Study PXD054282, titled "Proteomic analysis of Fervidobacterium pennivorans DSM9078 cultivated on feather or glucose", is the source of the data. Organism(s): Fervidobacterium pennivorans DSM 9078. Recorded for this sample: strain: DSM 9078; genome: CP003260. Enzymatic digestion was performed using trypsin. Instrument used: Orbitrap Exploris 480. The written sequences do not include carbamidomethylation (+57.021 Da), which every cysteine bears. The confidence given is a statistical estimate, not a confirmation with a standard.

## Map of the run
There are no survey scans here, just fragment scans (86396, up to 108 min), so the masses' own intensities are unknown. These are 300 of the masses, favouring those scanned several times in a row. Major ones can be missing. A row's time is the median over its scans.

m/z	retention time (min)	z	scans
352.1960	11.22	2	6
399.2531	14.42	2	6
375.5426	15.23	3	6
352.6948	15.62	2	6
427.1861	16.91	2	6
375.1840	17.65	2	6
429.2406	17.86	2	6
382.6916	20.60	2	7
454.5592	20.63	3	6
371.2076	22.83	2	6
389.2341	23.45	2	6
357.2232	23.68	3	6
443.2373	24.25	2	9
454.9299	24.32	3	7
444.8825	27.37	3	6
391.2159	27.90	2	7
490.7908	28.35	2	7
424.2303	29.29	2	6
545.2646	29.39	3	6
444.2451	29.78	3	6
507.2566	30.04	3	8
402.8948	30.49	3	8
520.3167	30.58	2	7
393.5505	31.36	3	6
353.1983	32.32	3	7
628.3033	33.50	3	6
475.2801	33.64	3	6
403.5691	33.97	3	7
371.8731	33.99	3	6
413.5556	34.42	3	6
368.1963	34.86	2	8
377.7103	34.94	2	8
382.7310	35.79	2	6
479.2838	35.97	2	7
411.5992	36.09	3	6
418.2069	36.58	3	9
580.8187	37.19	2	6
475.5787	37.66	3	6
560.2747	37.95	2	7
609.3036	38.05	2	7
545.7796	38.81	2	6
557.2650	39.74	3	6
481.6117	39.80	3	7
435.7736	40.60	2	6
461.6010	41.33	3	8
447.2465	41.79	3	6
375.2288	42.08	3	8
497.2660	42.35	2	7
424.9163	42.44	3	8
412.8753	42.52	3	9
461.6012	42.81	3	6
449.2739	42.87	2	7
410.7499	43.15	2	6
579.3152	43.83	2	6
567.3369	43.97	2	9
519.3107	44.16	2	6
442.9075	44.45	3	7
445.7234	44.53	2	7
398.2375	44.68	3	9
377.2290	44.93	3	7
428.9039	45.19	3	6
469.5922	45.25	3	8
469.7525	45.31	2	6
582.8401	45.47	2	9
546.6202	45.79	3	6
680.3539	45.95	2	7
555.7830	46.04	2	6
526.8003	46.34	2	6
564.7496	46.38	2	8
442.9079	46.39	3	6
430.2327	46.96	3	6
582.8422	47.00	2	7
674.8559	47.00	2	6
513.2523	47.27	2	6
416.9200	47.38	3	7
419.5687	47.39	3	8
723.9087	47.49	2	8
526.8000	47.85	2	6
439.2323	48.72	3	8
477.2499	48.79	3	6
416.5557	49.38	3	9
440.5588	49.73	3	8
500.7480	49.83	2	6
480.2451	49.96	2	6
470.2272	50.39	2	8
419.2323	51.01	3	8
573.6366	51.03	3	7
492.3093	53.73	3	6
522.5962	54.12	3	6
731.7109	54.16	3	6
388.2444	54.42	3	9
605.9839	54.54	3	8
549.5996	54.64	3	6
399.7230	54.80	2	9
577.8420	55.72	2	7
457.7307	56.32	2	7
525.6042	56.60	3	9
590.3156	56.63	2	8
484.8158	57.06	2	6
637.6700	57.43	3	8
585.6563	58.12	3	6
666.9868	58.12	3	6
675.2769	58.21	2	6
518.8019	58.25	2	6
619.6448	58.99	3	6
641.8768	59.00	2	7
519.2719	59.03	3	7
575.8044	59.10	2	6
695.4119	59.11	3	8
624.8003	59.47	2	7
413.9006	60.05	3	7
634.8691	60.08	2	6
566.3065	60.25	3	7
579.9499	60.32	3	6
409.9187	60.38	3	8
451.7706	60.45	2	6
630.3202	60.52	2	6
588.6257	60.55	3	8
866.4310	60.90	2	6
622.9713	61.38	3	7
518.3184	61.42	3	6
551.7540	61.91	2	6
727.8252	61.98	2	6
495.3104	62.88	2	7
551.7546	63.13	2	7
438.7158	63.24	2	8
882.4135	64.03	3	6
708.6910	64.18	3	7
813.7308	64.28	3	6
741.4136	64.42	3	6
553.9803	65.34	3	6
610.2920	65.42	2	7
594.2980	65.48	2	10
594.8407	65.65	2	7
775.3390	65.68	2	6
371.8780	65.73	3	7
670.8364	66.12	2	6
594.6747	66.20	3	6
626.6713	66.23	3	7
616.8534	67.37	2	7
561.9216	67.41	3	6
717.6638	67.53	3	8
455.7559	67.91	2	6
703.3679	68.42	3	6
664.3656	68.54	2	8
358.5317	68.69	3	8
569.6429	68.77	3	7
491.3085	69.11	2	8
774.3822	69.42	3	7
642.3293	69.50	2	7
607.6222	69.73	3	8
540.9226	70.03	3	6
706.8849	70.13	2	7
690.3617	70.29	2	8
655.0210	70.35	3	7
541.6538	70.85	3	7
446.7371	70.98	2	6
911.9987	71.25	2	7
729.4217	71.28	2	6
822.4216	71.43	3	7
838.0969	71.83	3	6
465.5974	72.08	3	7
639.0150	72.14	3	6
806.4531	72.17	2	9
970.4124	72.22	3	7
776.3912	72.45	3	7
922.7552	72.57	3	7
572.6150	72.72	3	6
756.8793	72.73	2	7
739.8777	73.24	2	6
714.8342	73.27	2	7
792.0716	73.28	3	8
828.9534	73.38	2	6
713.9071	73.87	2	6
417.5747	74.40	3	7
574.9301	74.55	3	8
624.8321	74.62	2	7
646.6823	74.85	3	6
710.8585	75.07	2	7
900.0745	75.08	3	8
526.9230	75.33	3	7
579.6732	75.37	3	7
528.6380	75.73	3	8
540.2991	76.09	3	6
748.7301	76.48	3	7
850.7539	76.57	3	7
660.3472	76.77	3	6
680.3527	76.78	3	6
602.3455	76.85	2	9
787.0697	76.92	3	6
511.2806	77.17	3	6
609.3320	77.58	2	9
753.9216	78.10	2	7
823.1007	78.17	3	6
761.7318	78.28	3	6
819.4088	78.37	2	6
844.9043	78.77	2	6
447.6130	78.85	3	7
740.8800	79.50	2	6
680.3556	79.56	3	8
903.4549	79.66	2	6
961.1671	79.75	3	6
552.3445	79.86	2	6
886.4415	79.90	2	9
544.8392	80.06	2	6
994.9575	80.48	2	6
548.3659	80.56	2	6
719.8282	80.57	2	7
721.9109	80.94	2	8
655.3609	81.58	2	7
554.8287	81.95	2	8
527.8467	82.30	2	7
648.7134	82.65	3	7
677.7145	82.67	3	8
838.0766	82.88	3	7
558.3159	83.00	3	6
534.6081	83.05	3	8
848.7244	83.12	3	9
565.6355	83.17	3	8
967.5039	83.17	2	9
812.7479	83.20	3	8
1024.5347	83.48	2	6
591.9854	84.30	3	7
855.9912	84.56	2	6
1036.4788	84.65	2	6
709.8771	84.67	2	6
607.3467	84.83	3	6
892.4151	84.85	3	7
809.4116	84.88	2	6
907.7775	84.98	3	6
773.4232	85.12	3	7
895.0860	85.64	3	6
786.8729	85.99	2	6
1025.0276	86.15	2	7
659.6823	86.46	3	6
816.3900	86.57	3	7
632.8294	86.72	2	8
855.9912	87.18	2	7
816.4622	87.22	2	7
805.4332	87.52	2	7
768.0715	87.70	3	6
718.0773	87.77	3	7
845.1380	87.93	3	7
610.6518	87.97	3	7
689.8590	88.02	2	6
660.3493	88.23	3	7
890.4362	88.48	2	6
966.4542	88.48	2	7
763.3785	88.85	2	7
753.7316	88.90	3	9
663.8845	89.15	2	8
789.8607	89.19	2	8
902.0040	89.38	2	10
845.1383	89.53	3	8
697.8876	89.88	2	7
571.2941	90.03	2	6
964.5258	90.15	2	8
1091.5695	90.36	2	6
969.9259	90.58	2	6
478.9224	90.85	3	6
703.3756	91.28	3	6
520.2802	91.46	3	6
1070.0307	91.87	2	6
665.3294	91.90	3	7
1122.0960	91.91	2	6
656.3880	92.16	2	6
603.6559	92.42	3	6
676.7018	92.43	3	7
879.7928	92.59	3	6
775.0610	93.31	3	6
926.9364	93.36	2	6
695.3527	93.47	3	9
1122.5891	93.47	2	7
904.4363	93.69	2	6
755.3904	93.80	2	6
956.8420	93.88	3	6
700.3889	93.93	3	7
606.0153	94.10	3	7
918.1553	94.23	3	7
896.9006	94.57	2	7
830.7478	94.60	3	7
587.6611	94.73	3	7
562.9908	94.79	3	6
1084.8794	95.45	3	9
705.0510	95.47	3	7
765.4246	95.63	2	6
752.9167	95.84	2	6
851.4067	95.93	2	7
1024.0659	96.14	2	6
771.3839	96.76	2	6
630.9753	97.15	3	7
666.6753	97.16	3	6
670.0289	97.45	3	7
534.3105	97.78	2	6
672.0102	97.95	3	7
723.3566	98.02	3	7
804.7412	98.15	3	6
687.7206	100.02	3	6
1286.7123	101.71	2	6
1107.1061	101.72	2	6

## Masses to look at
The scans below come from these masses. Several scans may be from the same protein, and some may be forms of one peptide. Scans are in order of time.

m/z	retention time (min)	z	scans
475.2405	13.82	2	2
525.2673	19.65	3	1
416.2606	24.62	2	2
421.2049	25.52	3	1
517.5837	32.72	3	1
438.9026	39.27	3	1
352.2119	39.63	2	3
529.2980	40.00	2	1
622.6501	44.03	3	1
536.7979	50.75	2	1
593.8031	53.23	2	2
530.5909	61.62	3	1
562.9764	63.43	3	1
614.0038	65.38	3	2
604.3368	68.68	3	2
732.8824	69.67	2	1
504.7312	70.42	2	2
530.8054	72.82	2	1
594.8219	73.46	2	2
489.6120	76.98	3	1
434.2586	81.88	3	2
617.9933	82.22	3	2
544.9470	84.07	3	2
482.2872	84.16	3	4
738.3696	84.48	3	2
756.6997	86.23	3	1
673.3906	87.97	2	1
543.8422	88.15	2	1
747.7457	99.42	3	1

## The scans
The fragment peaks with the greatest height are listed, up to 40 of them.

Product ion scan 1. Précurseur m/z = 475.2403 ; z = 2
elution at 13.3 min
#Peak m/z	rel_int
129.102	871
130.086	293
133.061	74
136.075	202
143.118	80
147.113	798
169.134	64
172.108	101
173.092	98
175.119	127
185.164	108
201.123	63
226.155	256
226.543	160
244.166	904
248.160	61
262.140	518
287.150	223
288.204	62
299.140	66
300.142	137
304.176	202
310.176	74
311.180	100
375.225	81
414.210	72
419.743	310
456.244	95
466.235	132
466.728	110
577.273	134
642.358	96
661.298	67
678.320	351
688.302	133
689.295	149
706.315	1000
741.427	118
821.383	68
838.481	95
First choice: QREYEPK, fairly high
From: DUF4899 domain-containing protein (Ferpe_0066, H9U9N5)
Explained peaks: 706.315 -> b5 | 244.166 -> y2 | 129.102 -> y1-H2O | 147.113 -> y1 | 678.320 -> a5 | 130.086 -> y1-NH3 | 226.155 -> y2-H2O | 136.075 -> imm(Y) | 689.295 -> b5-NH3 | 577.273 -> b4 | 688.302 -> b5-H2O | 466.235 -> precursor-H2O²⁺ | 466.728 -> precursor-NH3²⁺ | 414.210 -> b3

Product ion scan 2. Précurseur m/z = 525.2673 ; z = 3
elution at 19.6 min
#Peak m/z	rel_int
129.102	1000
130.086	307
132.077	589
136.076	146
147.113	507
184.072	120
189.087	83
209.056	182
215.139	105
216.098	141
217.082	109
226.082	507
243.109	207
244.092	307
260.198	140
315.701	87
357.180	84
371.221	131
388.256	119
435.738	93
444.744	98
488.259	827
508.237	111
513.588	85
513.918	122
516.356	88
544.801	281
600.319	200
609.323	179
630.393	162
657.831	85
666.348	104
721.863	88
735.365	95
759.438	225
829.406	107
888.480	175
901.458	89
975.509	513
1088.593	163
First choice: NQNELSEENKQLK, high
From: Protein GrpE (grpE, H9UEI3)
Explained peaks: 129.102 -> y1-H2O | 488.259 -> y8²⁺ | 975.509 -> y8 | 147.113 -> y1 | 226.082 -> b2-NH3 | 244.092 -> internal NE | 130.086 -> y1-NH3 | 544.801 -> y9²⁺ | 759.438 -> y6 | 243.109 -> b2 | 600.319 -> y10-H2O²⁺ | 609.323 -> y10²⁺ | 888.480 -> y7 | 1088.593 -> y9 | 630.393 -> y5 | 216.098 -> internal NE-CO | 260.198 -> y2 | 371.221 -> y6-H2O²⁺ | 388.256 -> y3 | 217.082 -> internal SE | 666.348 -> y11²⁺ | 444.744 -> y7²⁺ | 435.738 -> y7-H2O²⁺ | 516.356 -> y4 | 721.863 -> y12-NH3²⁺ | 315.701 -> y5²⁺ | 657.831 -> y11-NH3²⁺ | 357.180 -> internal NEL | 189.087 -> internal SE-CO

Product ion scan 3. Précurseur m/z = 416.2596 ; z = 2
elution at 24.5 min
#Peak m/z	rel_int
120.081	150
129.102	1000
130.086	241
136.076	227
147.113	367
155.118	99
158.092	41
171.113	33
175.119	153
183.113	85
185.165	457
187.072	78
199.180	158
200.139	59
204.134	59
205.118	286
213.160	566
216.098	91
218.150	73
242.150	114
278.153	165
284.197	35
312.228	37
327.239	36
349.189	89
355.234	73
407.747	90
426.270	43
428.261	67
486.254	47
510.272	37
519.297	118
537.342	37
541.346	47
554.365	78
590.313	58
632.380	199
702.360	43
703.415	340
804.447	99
First choice: KALGLAMK, high
From: DUF155 domain-containing protein (Ferpe_0916, H9UBY4)
Explained peaks: 129.102 -> y1-H2O | 147.113 -> y1 | 703.415 -> y7 | 130.086 -> y1-NH3 | 632.380 -> y6 | 278.153 -> y2 | 519.297 -> y5 | 242.150 -> internal ALG | 407.747 -> precursor-NH3²⁺ | 349.189 -> y3 | 183.113 -> b2-NH3 | 554.365 -> b6 | 355.234 -> internal ALGL | 200.139 -> b2 | 537.342 -> b6-NH3 | 284.197 -> internal LGL

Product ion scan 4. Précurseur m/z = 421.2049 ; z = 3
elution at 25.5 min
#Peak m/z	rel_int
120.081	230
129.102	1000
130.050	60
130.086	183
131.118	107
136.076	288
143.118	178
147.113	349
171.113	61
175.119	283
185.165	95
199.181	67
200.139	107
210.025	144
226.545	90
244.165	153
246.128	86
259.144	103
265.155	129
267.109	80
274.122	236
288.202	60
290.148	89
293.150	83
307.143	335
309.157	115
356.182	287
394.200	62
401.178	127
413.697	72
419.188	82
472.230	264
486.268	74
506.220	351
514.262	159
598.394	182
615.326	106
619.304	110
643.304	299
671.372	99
First choice: DREIEISEDR, high
From: DUF155 domain-containing protein (Ferpe_0916, H9UBY4)
Explained peaks: 506.220 -> y4 | 643.304 -> b5 | 175.119 -> y1 | 514.262 -> b4 | 401.178 -> b3 | 619.304 -> y5 | 290.148 -> y2 | 419.188 -> y3 | 486.268 -> a4 | 413.697 -> b7-NH3²⁺

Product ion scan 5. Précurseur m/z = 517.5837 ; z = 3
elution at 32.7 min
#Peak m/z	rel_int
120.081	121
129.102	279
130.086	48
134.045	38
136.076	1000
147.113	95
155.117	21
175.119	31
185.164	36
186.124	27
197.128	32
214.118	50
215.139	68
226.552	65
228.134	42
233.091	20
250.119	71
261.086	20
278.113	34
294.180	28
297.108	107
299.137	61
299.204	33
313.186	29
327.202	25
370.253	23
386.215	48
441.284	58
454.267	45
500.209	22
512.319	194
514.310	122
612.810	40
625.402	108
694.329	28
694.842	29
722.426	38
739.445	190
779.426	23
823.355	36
First choice: YYDSDKDLEKFK, high
From: Protein GrpE (grpE, H9UEI3)
Explained peaks: 136.076 -> imm(Y) | 129.102 -> y1-H2O | 120.081 -> imm(F) | 147.113 -> y1 | 299.137 -> a2 | 130.086 -> y1-NH3 | 454.267 -> y7²⁺ | 612.810 -> y10²⁺ | 294.180 -> y2 | 694.329 -> y11²⁺ | 779.426 -> y6

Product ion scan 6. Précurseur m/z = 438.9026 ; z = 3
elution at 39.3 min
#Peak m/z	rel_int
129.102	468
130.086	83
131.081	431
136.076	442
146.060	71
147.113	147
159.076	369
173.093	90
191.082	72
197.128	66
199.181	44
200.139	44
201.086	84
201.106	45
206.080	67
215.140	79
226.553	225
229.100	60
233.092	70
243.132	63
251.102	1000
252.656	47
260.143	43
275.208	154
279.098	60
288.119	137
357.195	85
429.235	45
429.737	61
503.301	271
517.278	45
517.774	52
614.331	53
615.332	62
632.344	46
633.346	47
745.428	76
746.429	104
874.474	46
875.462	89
First choice: ILSDETYFAKK, fairly high
From: DUF4899 domain-containing protein (Ferpe_0066, H9U9N5)
Explained peaks: 129.102 -> y1-H2O | 136.076 -> imm(Y) | 275.208 -> y2 | 147.113 -> y1 | 130.086 -> y1-NH3 | 429.235 -> b4 | 199.181 -> a2
Likely interfering peptide: DYSAELEPMKK (3+), giving 279.098 -> b2 | 503.301 -> y4 | 632.344 -> y5 | 745.428 -> y6 | 874.474 -> y7

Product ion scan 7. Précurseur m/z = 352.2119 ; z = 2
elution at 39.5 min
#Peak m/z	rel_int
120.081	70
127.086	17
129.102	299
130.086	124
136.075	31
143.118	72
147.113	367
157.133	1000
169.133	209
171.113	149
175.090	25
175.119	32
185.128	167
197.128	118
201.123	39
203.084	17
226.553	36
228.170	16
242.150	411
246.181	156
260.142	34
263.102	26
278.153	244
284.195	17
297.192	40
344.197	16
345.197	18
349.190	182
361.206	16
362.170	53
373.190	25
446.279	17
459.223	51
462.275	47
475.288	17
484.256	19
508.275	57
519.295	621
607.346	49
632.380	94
Compared with scan 3, the neutral mass is about 128.10 Da lighter. Recurring here: scan 3's y1, y2, y3, y5 and y6.
First choice: ALGLAMK, high
From: DUF155 domain-containing protein (Ferpe_0916, H9UBY4)
Explained peaks: 157.133 -> a2 | 519.295 -> y5 | 242.150 -> b3 | 147.113 -> y1 | 129.102 -> y1-H2O | 278.153 -> y2 | 349.190 -> y3 | 185.128 -> b2 | 171.113 -> internal LG | 130.086 -> y1-NH3 | 632.380 -> y6 | 143.118 -> internal LG-CO | 462.275 -> y4 | 260.142 -> y2-H2O | 175.090 -> internal AM-CO | 373.190 -> internal GLAM | 284.195 -> internal LGL | 203.084 -> internal AM

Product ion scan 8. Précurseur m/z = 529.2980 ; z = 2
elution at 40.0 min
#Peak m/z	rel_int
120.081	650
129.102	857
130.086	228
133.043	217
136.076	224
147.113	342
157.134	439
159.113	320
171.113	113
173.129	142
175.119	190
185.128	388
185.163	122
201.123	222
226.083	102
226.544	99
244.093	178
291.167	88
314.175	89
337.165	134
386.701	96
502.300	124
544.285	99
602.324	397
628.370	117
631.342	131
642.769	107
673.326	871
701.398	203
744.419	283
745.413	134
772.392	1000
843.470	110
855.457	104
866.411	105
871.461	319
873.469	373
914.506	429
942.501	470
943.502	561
First choice: IAELENQLK, high
From: Protein GrpE (grpE, H9UEI3)
Explained peaks: 129.102 -> y1-H2O | 157.134 -> a2 | 185.128 -> b2 | 873.469 -> y7 | 147.113 -> y1 | 744.419 -> y6 | 130.086 -> y1-NH3 | 631.342 -> y5 | 502.300 -> y4 | 855.457 -> y7-H2O | 314.175 -> b3

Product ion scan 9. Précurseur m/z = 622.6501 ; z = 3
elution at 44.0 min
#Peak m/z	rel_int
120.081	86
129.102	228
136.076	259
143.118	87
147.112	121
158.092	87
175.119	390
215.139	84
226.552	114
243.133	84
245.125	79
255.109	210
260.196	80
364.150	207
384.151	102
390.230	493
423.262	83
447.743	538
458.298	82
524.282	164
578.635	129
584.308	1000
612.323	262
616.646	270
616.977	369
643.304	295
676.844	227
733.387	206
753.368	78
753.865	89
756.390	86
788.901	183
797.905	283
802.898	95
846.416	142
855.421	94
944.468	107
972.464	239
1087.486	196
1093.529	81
First choice: DREIEISEDRVYVSR, high
From: DUF155 domain-containing protein (Ferpe_0916, H9UBY4)
Explained peaks: 584.308 -> y14³⁺ | 447.743 -> y7²⁺ | 390.230 -> y6²⁺ | 175.119 -> y1 | 616.977 -> precursor-NH3³⁺ | 643.304 -> b5 | 797.905 -> y13²⁺ | 616.646 -> precursor-H2O³⁺ | 612.323 -> y10²⁺ | 136.076 -> imm(Y) | 972.464 -> b8 | 676.844 -> y11²⁺ | 255.109 -> b2-NH3 | 733.387 -> y12²⁺ | 1087.486 -> b9 | 788.901 -> y13-H2O²⁺ | 524.282 -> y4 | 846.416 -> b14²⁺ | 944.468 -> a8 | 384.151 -> b3-NH3 | 802.898 -> b13²⁺ | 753.865 -> b12²⁺+i | 158.092 -> y1-NH3 | 756.390 -> b6 | 243.133 -> internal EI | 215.139 -> internal EI-CO | 1093.529 -> y9-NH3 | 245.125 -> y2-NH3 | 753.368 -> b12²⁺

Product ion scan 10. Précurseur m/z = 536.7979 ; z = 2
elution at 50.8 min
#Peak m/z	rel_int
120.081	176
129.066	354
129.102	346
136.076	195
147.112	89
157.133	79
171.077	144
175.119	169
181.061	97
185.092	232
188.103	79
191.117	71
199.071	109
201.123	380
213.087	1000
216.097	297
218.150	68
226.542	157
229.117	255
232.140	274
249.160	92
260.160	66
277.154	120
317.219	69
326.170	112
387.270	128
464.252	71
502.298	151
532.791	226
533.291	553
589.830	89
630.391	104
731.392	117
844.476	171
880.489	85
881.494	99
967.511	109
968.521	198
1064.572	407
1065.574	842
First choice: VELDEGLVAK, fairly high
From: DUF4899 domain-containing protein (Ferpe_0066, H9U9N5)
Explained peaks: 201.123 -> a2 | 129.102 -> y1-H2O | 229.117 -> b2 | 844.476 -> y8 | 731.392 -> y7 | 147.112 -> y1 | 317.219 -> y3 | 218.150 -> y2

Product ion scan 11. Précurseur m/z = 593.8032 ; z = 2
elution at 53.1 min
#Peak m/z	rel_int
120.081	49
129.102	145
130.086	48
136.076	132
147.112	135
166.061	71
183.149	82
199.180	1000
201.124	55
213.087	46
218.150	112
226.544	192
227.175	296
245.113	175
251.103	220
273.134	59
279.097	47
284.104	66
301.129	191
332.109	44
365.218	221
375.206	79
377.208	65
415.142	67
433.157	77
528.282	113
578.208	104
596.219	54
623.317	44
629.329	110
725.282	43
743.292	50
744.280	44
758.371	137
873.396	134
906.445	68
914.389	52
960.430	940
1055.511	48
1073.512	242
First choice: ILSDETYFAK, high
From: DUF4899 domain-containing protein (Ferpe_0066, H9U9N5)
Explained peaks: 199.180 -> a2 | 960.430 -> y8 | 227.175 -> b2 | 1073.512 -> y9 | 365.218 -> y3 | 129.102 -> y1-H2O | 758.371 -> y6 | 147.112 -> y1 | 873.396 -> y7 | 136.076 -> imm(Y) | 528.282 -> y4 | 218.150 -> y2 | 629.329 -> y5 | 433.157 -> internal SDET | 201.124 -> y2-NH3 | 120.081 -> imm(F) | 1055.511 -> y9-H2O | 130.086 -> y1-NH3 | 332.109 -> internal SDE

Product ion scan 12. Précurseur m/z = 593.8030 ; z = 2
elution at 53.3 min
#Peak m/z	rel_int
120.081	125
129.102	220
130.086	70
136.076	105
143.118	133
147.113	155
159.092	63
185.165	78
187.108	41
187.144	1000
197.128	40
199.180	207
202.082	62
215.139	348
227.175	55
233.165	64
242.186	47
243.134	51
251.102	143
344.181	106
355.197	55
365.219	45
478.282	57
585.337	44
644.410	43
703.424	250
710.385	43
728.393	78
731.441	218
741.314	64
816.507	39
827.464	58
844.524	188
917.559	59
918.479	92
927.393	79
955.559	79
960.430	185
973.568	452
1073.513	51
The same precursor as scan 11 and at about the same time. The peaks in common include that scan's b2, y1, y3, y8 and y9.
First choice: ILSDETYFAK, fairly high
From: DUF4899 domain-containing protein (Ferpe_0066, H9U9N5)
Explained peaks: 129.102 -> y1-H2O | 199.180 -> a2 | 960.430 -> y8 | 147.113 -> y1 | 120.081 -> imm(F) | 136.076 -> imm(Y) | 130.086 -> y1-NH3 | 227.175 -> b2 | 1073.513 -> y9 | 365.219 -> y3

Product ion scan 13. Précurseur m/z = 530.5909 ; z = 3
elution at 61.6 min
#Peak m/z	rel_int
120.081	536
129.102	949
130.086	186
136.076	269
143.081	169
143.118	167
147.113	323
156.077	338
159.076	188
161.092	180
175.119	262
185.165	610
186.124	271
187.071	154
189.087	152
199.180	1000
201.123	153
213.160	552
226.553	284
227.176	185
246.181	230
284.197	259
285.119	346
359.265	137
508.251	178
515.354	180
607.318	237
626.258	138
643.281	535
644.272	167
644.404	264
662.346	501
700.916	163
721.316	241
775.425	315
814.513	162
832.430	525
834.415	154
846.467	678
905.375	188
First choice: IIDASGKFDPFNHE, medium
From: Protein GrpE (grpE, H9UEI3), if the peptide is right
Explained peaks: 199.180 -> a2 | 120.081 -> imm(F) | 643.281 -> y5 | 285.119 -> y2 | 905.375 -> y7 | 227.176 -> b2 | 626.258 -> y5-NH3

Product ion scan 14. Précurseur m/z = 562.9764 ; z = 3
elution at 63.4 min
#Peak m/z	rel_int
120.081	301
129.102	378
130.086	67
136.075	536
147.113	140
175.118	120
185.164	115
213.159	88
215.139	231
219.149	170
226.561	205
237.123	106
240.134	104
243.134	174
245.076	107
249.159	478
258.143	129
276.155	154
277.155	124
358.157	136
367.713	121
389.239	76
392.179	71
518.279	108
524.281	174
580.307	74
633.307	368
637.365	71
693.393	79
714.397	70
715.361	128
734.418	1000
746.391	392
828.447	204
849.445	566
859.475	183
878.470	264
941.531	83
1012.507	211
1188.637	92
First choice: IEQKTDLLIDEIEK, high
From: DUF155 domain-containing protein (Ferpe_0916, H9UBY4)
Explained peaks: 746.391 -> y6 | 129.102 -> y1-H2O | 633.307 -> y5 | 215.139 -> a2 | 828.447 -> b7 | 859.475 -> y7 | 243.134 -> b2 | 276.155 -> y2 | 147.113 -> y1 | 258.143 -> y2-H2O | 715.361 -> b6 | 518.279 -> y4 | 1188.637 -> y10 | 941.531 -> b8 | 389.239 -> y3 | 130.086 -> y1-NH3
Likely interfering peptide: IYDPISVYR (2+), giving 175.118 -> y1 | 277.155 -> b2 | 392.179 -> b3 | 524.281 -> y4 | 637.365 -> y5 | 734.418 -> y6 | 849.445 -> y7 | 1012.507 -> y8

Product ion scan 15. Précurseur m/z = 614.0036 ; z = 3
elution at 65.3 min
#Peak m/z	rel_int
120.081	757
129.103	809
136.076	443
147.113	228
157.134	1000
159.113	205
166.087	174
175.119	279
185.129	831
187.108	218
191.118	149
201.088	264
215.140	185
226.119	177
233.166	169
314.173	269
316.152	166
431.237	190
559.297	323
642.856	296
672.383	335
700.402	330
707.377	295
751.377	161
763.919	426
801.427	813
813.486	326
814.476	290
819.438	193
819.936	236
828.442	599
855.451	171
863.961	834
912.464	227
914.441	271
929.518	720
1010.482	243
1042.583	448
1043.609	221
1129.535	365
Against scan 8, this peptide measures about 782.41 Da heavier. Shared peaks include scan 8's b2 and b3. Shifted by that mass: that scan's y1 to 929.518 (y8 here).
First choice: IAELENQLKEIQNAAR, high
From: Protein GrpE (grpE, H9UEI3)
Explained peaks: 157.134 -> a2 | 863.961 -> y15²⁺ | 185.129 -> b2 | 801.427 -> y7 | 929.518 -> y8 | 828.442 -> y14²⁺ | 763.919 -> y13²⁺ | 672.383 -> y6 | 559.297 -> y5 | 642.856 -> y11²⁺ | 707.377 -> y12²⁺ | 175.119 -> y1 | 314.173 -> b3 | 201.088 -> internal AE | 819.936 -> y14-NH3²⁺ | 819.438 -> y14-H2O²⁺ | 431.237 -> y4 | 855.451 -> y15-NH3²⁺

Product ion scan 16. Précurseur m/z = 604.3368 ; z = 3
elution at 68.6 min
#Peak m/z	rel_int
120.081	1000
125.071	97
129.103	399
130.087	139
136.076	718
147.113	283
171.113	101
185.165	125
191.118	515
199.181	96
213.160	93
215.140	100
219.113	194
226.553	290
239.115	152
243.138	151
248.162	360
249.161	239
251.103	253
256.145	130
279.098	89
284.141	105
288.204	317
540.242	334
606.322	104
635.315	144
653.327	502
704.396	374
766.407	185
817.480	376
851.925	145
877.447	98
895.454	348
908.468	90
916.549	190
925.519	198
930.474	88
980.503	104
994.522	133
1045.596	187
First choice: HTATEILEVLVNKDTK, high
From: DUF155 domain-containing protein (Ferpe_0916, H9UBY4)
Explained peaks: 653.327 -> b6 | 129.103 -> y1-H2O | 817.480 -> y7 | 704.396 -> y6 | 248.162 -> y2 | 895.454 -> b8 | 540.242 -> b5 | 147.113 -> y1 | 916.549 -> y8 | 1045.596 -> y9 | 766.407 -> b7 | 239.115 -> b2 | 635.315 -> b6-H2O | 130.087 -> y1-NH3 | 994.522 -> b9 | 877.447 -> b8-H2O

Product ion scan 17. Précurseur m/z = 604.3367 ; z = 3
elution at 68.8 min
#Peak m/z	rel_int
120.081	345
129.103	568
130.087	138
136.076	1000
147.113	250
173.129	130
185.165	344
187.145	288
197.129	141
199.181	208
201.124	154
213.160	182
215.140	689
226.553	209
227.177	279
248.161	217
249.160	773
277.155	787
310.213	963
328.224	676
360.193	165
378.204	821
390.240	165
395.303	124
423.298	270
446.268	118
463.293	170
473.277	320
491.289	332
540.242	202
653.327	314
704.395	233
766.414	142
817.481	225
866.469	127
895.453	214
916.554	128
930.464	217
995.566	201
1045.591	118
The same precursor as scan 16 and at about the same time. Recurring here: scan 16's b7, b8, y1, y2, y6, y7, y8 and y9.
First choice: HTATEILEVLVNKDTK, high
From: DUF155 domain-containing protein (Ferpe_0916, H9UBY4)
Explained peaks: 129.103 -> y1-H2O | 491.289 -> y4 | 473.277 -> y4-H2O | 653.327 -> b6 | 147.113 -> y1 | 704.395 -> y6 | 817.481 -> y7 | 248.161 -> y2 | 895.453 -> b8 | 540.242 -> b5 | 766.414 -> b7 | 130.087 -> y1-NH3 | 916.554 -> y8 | 1045.591 -> y9

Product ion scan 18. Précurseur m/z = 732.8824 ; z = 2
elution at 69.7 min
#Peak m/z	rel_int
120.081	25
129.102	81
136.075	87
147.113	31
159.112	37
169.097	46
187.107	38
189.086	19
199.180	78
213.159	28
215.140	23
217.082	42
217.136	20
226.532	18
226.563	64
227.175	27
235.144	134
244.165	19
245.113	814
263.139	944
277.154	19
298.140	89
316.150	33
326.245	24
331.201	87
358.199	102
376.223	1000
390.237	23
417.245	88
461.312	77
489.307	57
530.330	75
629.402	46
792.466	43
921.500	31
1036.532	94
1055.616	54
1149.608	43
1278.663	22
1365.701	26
First choice: VSELDEYVIGNVK, high
From: DUF155 domain-containing protein (Ferpe_0916, H9UBY4)
Explained peaks: 1036.532 -> y9 | 298.140 -> b3-H2O | 417.245 -> y4 | 136.075 -> imm(Y) | 129.102 -> y1-H2O | 530.330 -> y5 | 629.402 -> y6 | 169.097 -> b2-H2O | 792.466 -> y7 | 1149.608 -> y10 | 187.107 -> b2 | 159.112 -> a2 | 316.150 -> b3 | 147.113 -> y1 | 921.500 -> y8 | 1365.701 -> y12 | 1278.663 -> y11

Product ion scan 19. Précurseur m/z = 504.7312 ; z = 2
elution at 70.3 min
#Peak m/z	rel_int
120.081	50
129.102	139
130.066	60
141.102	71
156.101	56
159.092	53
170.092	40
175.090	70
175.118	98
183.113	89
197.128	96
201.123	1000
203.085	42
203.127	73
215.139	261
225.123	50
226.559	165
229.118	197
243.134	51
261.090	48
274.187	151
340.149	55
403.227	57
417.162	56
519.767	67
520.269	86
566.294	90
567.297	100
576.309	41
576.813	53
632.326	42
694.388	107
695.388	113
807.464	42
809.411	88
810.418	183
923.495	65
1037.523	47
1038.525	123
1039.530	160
First choice: no peptide assigned
Several fragments fit a peptide of similar m/z: DLEIDIDKYEVR (3+), giving 175.118 -> y1 | 229.118 -> b2 | 274.187 -> y2 | 403.227 -> y3 | 566.294 -> y4 | 694.388 -> y5 | 809.411 -> y6 | 1037.523 -> y8

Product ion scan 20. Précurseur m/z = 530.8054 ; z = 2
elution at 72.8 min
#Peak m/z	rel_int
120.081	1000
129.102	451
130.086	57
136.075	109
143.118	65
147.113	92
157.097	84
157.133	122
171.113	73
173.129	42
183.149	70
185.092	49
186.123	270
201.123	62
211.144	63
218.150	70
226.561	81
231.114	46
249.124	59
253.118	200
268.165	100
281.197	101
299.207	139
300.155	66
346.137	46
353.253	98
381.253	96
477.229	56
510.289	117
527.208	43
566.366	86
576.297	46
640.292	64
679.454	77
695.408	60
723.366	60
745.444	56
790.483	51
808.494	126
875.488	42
First choice: GKIPLGIEFS, high
From: DUF4899 domain-containing protein (Ferpe_0066, H9U9N5)
Explained peaks: 120.081 -> imm(F) | 186.123 -> b2 | 253.118 -> y2 | 299.207 -> b3 | 808.494 -> b8 | 510.289 -> internal PLGIE | 281.197 -> b3-H2O | 268.165 -> internal PLG | 381.253 -> internal IPLG | 566.366 -> b6 | 679.454 -> b7 | 171.113 -> internal LG | 183.149 -> internal IP-CO | 300.155 -> internal GIE | 143.118 -> internal LG-CO | 211.144 -> internal IP | 790.483 -> b8-H2O | 875.488 -> y8

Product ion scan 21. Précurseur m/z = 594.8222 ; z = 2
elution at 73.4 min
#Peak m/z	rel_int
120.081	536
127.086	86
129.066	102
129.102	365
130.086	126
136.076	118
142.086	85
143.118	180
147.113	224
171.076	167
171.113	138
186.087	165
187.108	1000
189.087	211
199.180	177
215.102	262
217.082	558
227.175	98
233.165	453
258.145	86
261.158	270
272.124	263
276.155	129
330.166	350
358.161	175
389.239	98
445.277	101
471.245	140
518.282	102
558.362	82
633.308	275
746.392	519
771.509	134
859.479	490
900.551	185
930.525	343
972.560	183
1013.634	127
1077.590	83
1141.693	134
Against scan 14, the neutral mass is about 498.28 Da lighter. The peaks in common include scan 14's y1, y2, y3, y4, y5, y6 and y7. Moved by the same mass: scan 14's b6 to 217.082 (b2 here), b7 to 330.166 (b3 here).
First choice: TDLLIDEIEK, high
From: DUF155 domain-containing protein (Ferpe_0916, H9UBY4)
Explained peaks: 217.082 -> b2 | 746.392 -> y6 | 859.479 -> y7 | 129.102 -> y1-H2O | 330.166 -> b3 | 633.308 -> y5 | 147.113 -> y1 | 189.087 -> a2 | 972.560 -> y8 | 358.161 -> internal IDE | 471.245 -> internal LIDE | 276.155 -> y2 | 130.086 -> y1-NH3 | 518.282 -> y4 | 389.239 -> y3 | 258.145 -> y2-H2O

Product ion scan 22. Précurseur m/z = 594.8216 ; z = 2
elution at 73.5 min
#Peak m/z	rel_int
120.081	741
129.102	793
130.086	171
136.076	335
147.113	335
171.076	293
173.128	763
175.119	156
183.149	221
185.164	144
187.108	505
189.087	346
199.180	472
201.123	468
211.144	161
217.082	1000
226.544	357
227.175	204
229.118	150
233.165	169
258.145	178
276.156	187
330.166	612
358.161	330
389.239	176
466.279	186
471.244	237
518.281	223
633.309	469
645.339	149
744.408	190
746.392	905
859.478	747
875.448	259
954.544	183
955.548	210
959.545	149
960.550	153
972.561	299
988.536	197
The same precursor as scan 21 and at about the same time. Shared peaks include that scan's y1, y2, y3, y4, y5, y6, y7 and y8.
First choice: TDLLIDEIEK, high
From: DUF155 domain-containing protein (Ferpe_0916, H9UBY4)
Explained peaks: 217.082 -> b2 | 746.392 -> y6 | 129.102 -> y1-H2O | 859.478 -> y7 | 330.166 -> b3 | 199.180 -> internal LL-CO | 633.309 -> y5 | 201.123 -> internal DL-CO | 189.087 -> a2 | 147.113 -> y1 | 358.161 -> internal IDE | 972.561 -> y8 | 471.244 -> internal LIDE | 518.281 -> y4 | 955.548 -> y8-H2O+i | 227.175 -> internal LL | 276.156 -> y2 | 954.544 -> y8-H2O | 258.145 -> y2-H2O | 389.239 -> y3 | 130.086 -> y1-NH3 | 229.118 -> internal DL

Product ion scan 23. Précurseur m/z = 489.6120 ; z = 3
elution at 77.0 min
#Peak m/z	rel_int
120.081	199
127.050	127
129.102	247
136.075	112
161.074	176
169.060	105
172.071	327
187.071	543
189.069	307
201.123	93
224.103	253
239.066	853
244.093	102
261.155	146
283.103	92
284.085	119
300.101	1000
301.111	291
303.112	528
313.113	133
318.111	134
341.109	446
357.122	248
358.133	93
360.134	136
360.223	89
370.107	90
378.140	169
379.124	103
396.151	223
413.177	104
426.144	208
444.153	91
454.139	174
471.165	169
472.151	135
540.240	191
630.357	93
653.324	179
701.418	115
Relative to scan 17, the neutral mass is about 344.17 Da lighter. Shared peaks include that scan's b5 and b6. Moved by the same mass: that scan's y6 to 360.223 (y3 here), y9 to 701.418 (y6 here).
First choice: HTATEILEVLVNK, fairly high
From: DUF155 domain-containing protein (Ferpe_0916, H9UBY4)
Explained peaks: 129.102 -> y1-H2O | 540.240 -> b5 | 653.324 -> b6 | 261.155 -> y2 | 701.418 -> y6 | 360.223 -> y3

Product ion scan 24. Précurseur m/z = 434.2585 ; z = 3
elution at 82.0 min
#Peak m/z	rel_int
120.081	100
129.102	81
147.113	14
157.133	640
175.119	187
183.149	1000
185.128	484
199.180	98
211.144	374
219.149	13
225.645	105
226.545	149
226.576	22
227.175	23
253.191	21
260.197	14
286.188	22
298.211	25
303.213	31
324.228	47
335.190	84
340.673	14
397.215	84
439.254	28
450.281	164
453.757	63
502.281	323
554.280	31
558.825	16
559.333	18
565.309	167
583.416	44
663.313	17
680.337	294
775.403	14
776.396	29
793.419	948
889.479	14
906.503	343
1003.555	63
First choice: ALIPILDDFKR, high
From: Protein GrpE (grpE, H9UEI3)
Explained peaks: 183.149 -> internal IP-CO | 793.419 -> y6 | 157.133 -> a2 | 185.128 -> b2 | 211.144 -> internal IP | 906.503 -> y7 | 502.281 -> y8²⁺ | 680.337 -> y5 | 175.119 -> y1 | 565.309 -> y4 | 450.281 -> y3 | 225.645 -> y3²⁺ | 120.081 -> imm(F) | 199.180 -> internal LI-CO | 397.215 -> y6²⁺ | 335.190 -> y8³⁺ | 453.757 -> y7²⁺ | 1003.555 -> y8 | 324.228 -> internal LIP | 554.280 -> internal PILDD | 303.213 -> y2 | 776.396 -> y6-NH3 | 439.254 -> internal PILD | 298.211 -> b3 | 227.175 -> internal LI | 286.188 -> y2-NH3 | 663.313 -> y5-NH3 | 558.825 -> y9²⁺ | 775.403 -> y6-H2O | 340.673 -> y5²⁺ | 889.479 -> y7-NH3

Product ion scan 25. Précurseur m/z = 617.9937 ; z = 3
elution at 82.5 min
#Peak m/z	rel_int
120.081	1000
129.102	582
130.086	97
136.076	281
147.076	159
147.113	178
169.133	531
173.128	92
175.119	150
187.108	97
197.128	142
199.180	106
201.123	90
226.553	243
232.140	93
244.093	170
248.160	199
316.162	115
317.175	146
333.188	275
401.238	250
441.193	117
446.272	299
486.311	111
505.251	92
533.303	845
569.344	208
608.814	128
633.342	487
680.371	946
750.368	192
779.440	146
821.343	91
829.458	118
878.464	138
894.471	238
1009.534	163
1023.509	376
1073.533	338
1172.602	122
First choice: no reliable match

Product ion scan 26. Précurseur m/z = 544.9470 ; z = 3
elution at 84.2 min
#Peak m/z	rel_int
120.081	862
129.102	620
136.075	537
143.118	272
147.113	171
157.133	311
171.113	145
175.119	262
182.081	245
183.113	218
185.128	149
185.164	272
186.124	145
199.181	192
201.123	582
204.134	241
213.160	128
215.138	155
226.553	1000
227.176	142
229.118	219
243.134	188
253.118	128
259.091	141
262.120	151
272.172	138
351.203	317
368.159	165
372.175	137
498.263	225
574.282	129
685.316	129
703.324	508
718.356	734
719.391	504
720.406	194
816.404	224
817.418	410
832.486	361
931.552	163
First choice: SKGTAEEIVGYFFGK, high
From: DUF4899 domain-containing protein (Ferpe_0066, H9U9N5)
Explained peaks: 120.081 -> imm(F) | 718.356 -> y6 | 129.102 -> y1-H2O | 136.075 -> imm(Y) | 703.324 -> b7 | 817.418 -> y7 | 351.203 -> y3 | 204.134 -> y2 | 816.404 -> b8 | 147.113 -> y1 | 368.159 -> internal GYF | 186.124 -> y2-H2O | 372.175 -> internal EEI | 574.282 -> b6 | 685.316 -> b7-H2O

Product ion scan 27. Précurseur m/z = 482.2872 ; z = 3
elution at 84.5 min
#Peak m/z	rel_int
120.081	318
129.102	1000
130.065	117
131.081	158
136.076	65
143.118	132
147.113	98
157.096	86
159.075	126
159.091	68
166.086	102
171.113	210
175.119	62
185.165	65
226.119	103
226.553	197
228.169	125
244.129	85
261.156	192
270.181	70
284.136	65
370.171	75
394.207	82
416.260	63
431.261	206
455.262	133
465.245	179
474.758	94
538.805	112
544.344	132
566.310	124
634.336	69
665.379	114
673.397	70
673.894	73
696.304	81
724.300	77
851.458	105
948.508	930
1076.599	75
First choice: unidentified

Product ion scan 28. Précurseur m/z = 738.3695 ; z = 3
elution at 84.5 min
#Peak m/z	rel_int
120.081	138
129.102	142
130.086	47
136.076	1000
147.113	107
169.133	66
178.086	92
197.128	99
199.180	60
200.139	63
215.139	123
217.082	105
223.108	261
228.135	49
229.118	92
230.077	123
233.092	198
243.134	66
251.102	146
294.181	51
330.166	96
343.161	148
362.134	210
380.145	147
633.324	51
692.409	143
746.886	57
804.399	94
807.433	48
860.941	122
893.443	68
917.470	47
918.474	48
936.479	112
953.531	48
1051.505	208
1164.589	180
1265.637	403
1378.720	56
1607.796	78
First choice: YSEIIDNITLDEDIREFK, high
From: DUF4899 domain-containing protein (Ferpe_0066, H9U9N5)
Explained peaks: 136.076 -> imm(Y) | 1265.637 -> y10 | 223.108 -> a2 | 362.134 -> b3-H2O | 1051.505 -> y8 | 233.092 -> b2-H2O | 1164.589 -> y9 | 343.161 -> internal IDN | 380.145 -> b3 | 251.102 -> b2 | 692.409 -> y5 | 129.102 -> y1-H2O | 120.081 -> imm(F) | 215.139 -> internal IT | 230.077 -> internal DN | 860.941 -> y14²⁺ | 936.479 -> y7 | 147.113 -> y1 | 217.082 -> internal SE | 197.128 -> internal IT-H2O | 330.166 -> internal SEI | 804.399 -> y13²⁺ | 229.118 -> internal ID | 1607.796 -> y13 | 243.134 -> internal EI | 200.139 -> internal NI-CO | 746.886 -> y12²⁺ | 1378.720 -> y11 | 294.181 -> y2 | 633.324 -> y10²⁺ | 228.135 -> internal NI | 807.433 -> y6 | 918.474 -> y7-H2O | 130.086 -> y1-NH3

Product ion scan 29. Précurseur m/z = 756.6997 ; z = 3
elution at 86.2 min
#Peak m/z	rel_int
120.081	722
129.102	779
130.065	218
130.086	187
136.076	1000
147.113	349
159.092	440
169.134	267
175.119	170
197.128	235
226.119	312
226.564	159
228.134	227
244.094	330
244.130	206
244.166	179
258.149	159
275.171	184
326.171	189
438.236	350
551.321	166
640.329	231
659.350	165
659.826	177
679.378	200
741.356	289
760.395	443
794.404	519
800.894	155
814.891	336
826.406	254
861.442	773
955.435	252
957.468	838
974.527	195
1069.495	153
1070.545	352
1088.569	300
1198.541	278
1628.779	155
First choice: DKPDIAWENELYDQLYQK, high
From: DUF155 domain-containing protein (Ferpe_0916, H9UBY4)
Explained peaks: 136.076 -> imm(Y) | 957.468 -> y7 | 129.102 -> y1-H2O | 794.404 -> y6 | 159.092 -> imm(W) | 1070.545 -> y8 | 438.236 -> y3 | 147.113 -> y1 | 814.891 -> y12²⁺ | 244.094 -> internal EN | 226.119 -> b2-H2O | 1198.541 -> b10 | 826.406 -> b7 | 955.435 -> b8 | 640.329 -> b6 | 244.130 -> b2 | 679.378 -> y5 | 326.171 -> internal PDI | 130.086 -> y1-NH3 | 275.171 -> y2 | 551.321 -> y4 | 258.149 -> y2-NH3 | 1628.779 -> y12 | 1069.495 -> b9

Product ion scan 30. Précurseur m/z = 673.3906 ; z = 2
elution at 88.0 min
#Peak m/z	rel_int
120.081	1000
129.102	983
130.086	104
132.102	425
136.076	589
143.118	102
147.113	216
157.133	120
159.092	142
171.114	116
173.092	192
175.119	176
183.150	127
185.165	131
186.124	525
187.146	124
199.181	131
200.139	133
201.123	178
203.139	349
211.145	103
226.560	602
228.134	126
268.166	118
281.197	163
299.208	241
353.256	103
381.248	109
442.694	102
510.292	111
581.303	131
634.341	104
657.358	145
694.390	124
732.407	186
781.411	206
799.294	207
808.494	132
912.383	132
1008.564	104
First choice: GKIPLGIEFSTAL, very low; or GKIPLGIEFSTAI, very low
From: DUF4899 domain-containing protein (Ferpe_0066, H9U9N5), if the peptide is right
Explained peaks under the best match: 120.081 -> imm(F) | 186.124 -> b2 | 132.102 -> y1 | 203.139 -> y2 | 299.208 -> b3 | 281.197 -> b3-H2O | 657.358 -> internal PLGIEF | 808.494 -> b8 | 268.166 -> internal PLG | 510.292 -> internal PLGIE | 381.248 -> internal IPLG

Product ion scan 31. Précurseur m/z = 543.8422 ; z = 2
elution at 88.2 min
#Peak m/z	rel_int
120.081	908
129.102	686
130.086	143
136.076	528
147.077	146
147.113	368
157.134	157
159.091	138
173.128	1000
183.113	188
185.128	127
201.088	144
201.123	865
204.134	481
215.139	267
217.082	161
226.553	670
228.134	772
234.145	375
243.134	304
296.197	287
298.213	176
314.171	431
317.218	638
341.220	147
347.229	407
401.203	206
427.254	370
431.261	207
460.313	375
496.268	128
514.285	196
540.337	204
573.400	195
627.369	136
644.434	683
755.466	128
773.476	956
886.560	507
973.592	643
First choice: LSIEAILLSK, high
From: DUF4899 domain-containing protein (Ferpe_0066, H9U9N5)
Explained peaks: 173.128 -> a2 | 773.476 -> y7 | 201.123 -> b2 | 129.102 -> y1-H2O | 644.434 -> y6 | 973.592 -> y9 | 886.560 -> y8 | 314.171 -> internal IEA | 347.229 -> y3 | 460.313 -> y4 | 234.145 -> y2 | 427.254 -> internal IEAI | 147.113 -> y1 | 243.134 -> internal IE | 296.197 -> b3-H2O | 215.139 -> internal IE-CO | 401.203 -> internal SIEA | 514.285 -> b5 | 573.400 -> y5 | 183.113 -> b2-H2O | 298.213 -> internal AIL | 157.134 -> internal AI-CO | 201.088 -> internal EA | 130.086 -> y1-NH3 | 627.369 -> b6 | 755.466 -> y7-H2O | 185.128 -> internal AI

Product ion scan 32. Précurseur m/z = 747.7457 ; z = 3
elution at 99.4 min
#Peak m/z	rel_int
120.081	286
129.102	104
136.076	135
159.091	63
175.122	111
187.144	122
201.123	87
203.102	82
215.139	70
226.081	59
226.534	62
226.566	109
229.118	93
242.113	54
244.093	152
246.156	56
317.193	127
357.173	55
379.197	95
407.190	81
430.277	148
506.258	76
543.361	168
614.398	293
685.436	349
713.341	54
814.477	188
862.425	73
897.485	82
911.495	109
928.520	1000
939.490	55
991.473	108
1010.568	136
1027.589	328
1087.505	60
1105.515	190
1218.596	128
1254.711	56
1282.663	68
First choice: IDEGVLSTVAFVLAQSVSLHR, low
From: DUF155 domain-containing protein (Ferpe_0916, H9UBY4), if the peptide is right
Explained peaks: 120.081 -> imm(F) | 1010.568 -> y9 | 175.122 -> y1 | 229.118 -> b2 | 201.123 -> a2 | 897.485 -> y8

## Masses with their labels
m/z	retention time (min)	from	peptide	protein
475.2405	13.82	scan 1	QREYEPK	DUF4899 domain-containing protein (H9U9N5)
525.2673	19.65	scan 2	NQNELSEENKQLK	grpE
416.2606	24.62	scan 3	KALGLAMK	DUF155 domain-containing protein (H9UBY4)
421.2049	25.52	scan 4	DREIEISEDR	DUF155 domain-containing protein (H9UBY4)
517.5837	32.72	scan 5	YYDSDKDLEKFK	grpE
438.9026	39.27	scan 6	ILSDETYFAKK	DUF4899 domain-containing protein (H9U9N5)
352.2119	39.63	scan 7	ALGLAMK	DUF155 domain-containing protein (H9UBY4)
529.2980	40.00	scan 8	IAELENQLK	grpE
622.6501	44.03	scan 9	DREIEISEDRVYVSR	DUF155 domain-containing protein (H9UBY4)
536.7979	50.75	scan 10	VELDEGLVAK	DUF4899 domain-containing protein (H9U9N5)
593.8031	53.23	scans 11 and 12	ILSDETYFAK	DUF4899 domain-containing protein (H9U9N5)
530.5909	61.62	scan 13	IIDASGKFDPFNHE (uncertain)	grpE, if the peptide is right
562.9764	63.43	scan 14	IEQKTDLLIDEIEK	DUF155 domain-containing protein (H9UBY4)
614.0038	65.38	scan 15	IAELENQLKEIQNAAR	grpE
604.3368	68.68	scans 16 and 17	HTATEILEVLVNKDTK	DUF155 domain-containing protein (H9UBY4)
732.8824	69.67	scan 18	VSELDEYVIGNVK	DUF155 domain-containing protein (H9UBY4)
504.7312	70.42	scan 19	not assigned	-
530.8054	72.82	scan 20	GKIPLGIEFS	DUF4899 domain-containing protein (H9U9N5)
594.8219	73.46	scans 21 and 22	TDLLIDEIEK	DUF155 domain-containing protein (H9UBY4)
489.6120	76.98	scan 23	HTATEILEVLVNK	DUF155 domain-containing protein (H9UBY4)
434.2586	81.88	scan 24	ALIPILDDFKR	grpE
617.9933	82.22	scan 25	not assigned	-
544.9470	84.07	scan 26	SKGTAEEIVGYFFGK	DUF4899 domain-containing protein (H9U9N5)
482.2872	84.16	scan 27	not assigned	-
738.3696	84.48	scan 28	YSEIIDNITLDEDIREFK	DUF4899 domain-containing protein (H9U9N5)
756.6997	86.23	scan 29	DKPDIAWENELYDQLYQK	DUF155 domain-containing protein (H9UBY4)
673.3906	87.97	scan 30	GKIPLGIEFSTAL (only a guess)	DUF4899 domain-containing protein (H9U9N5), if the peptide is right
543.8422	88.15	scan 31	LSIEAILLSK	DUF4899 domain-containing protein (H9U9N5)
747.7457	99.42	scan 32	IDEGVLSTVAFVLAQSVSLHR (uncertain)	DUF155 domain-containing protein (H9UBY4), if the peptide is right

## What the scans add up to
- Scans 1, 6, 10, 11, 12, 20, 26, 28 and 31: 8 peptides of DUF4899 domain-containing protein (Ferpe_0066, H9U9N5). These scans cover residues 12-26, 42-59, 94-103, 222-231, 246-255, 264-274 and 277-283 of its 328 residues. Scan 30 may belong here too.
- Scans 2, 5, 8, 15 and 24: 5 peptides of Protein GrpE (grpE, H9UEI3). These scans cover residues 37-49, 52-67, 98-108 and 112-123 of its 212 residues. Scan 13 may belong here too.
- Scans 3, 4, 7, 9, 14, 16, 17, 18, 21, 22, 23 and 29: 10 peptides of DUF155 domain-containing protein (Ferpe_0916, H9UBY4). These scans cover residues 67-110, 132-145, 158-165 and 181-198 of its 259 residues. Scan 32 may belong here too.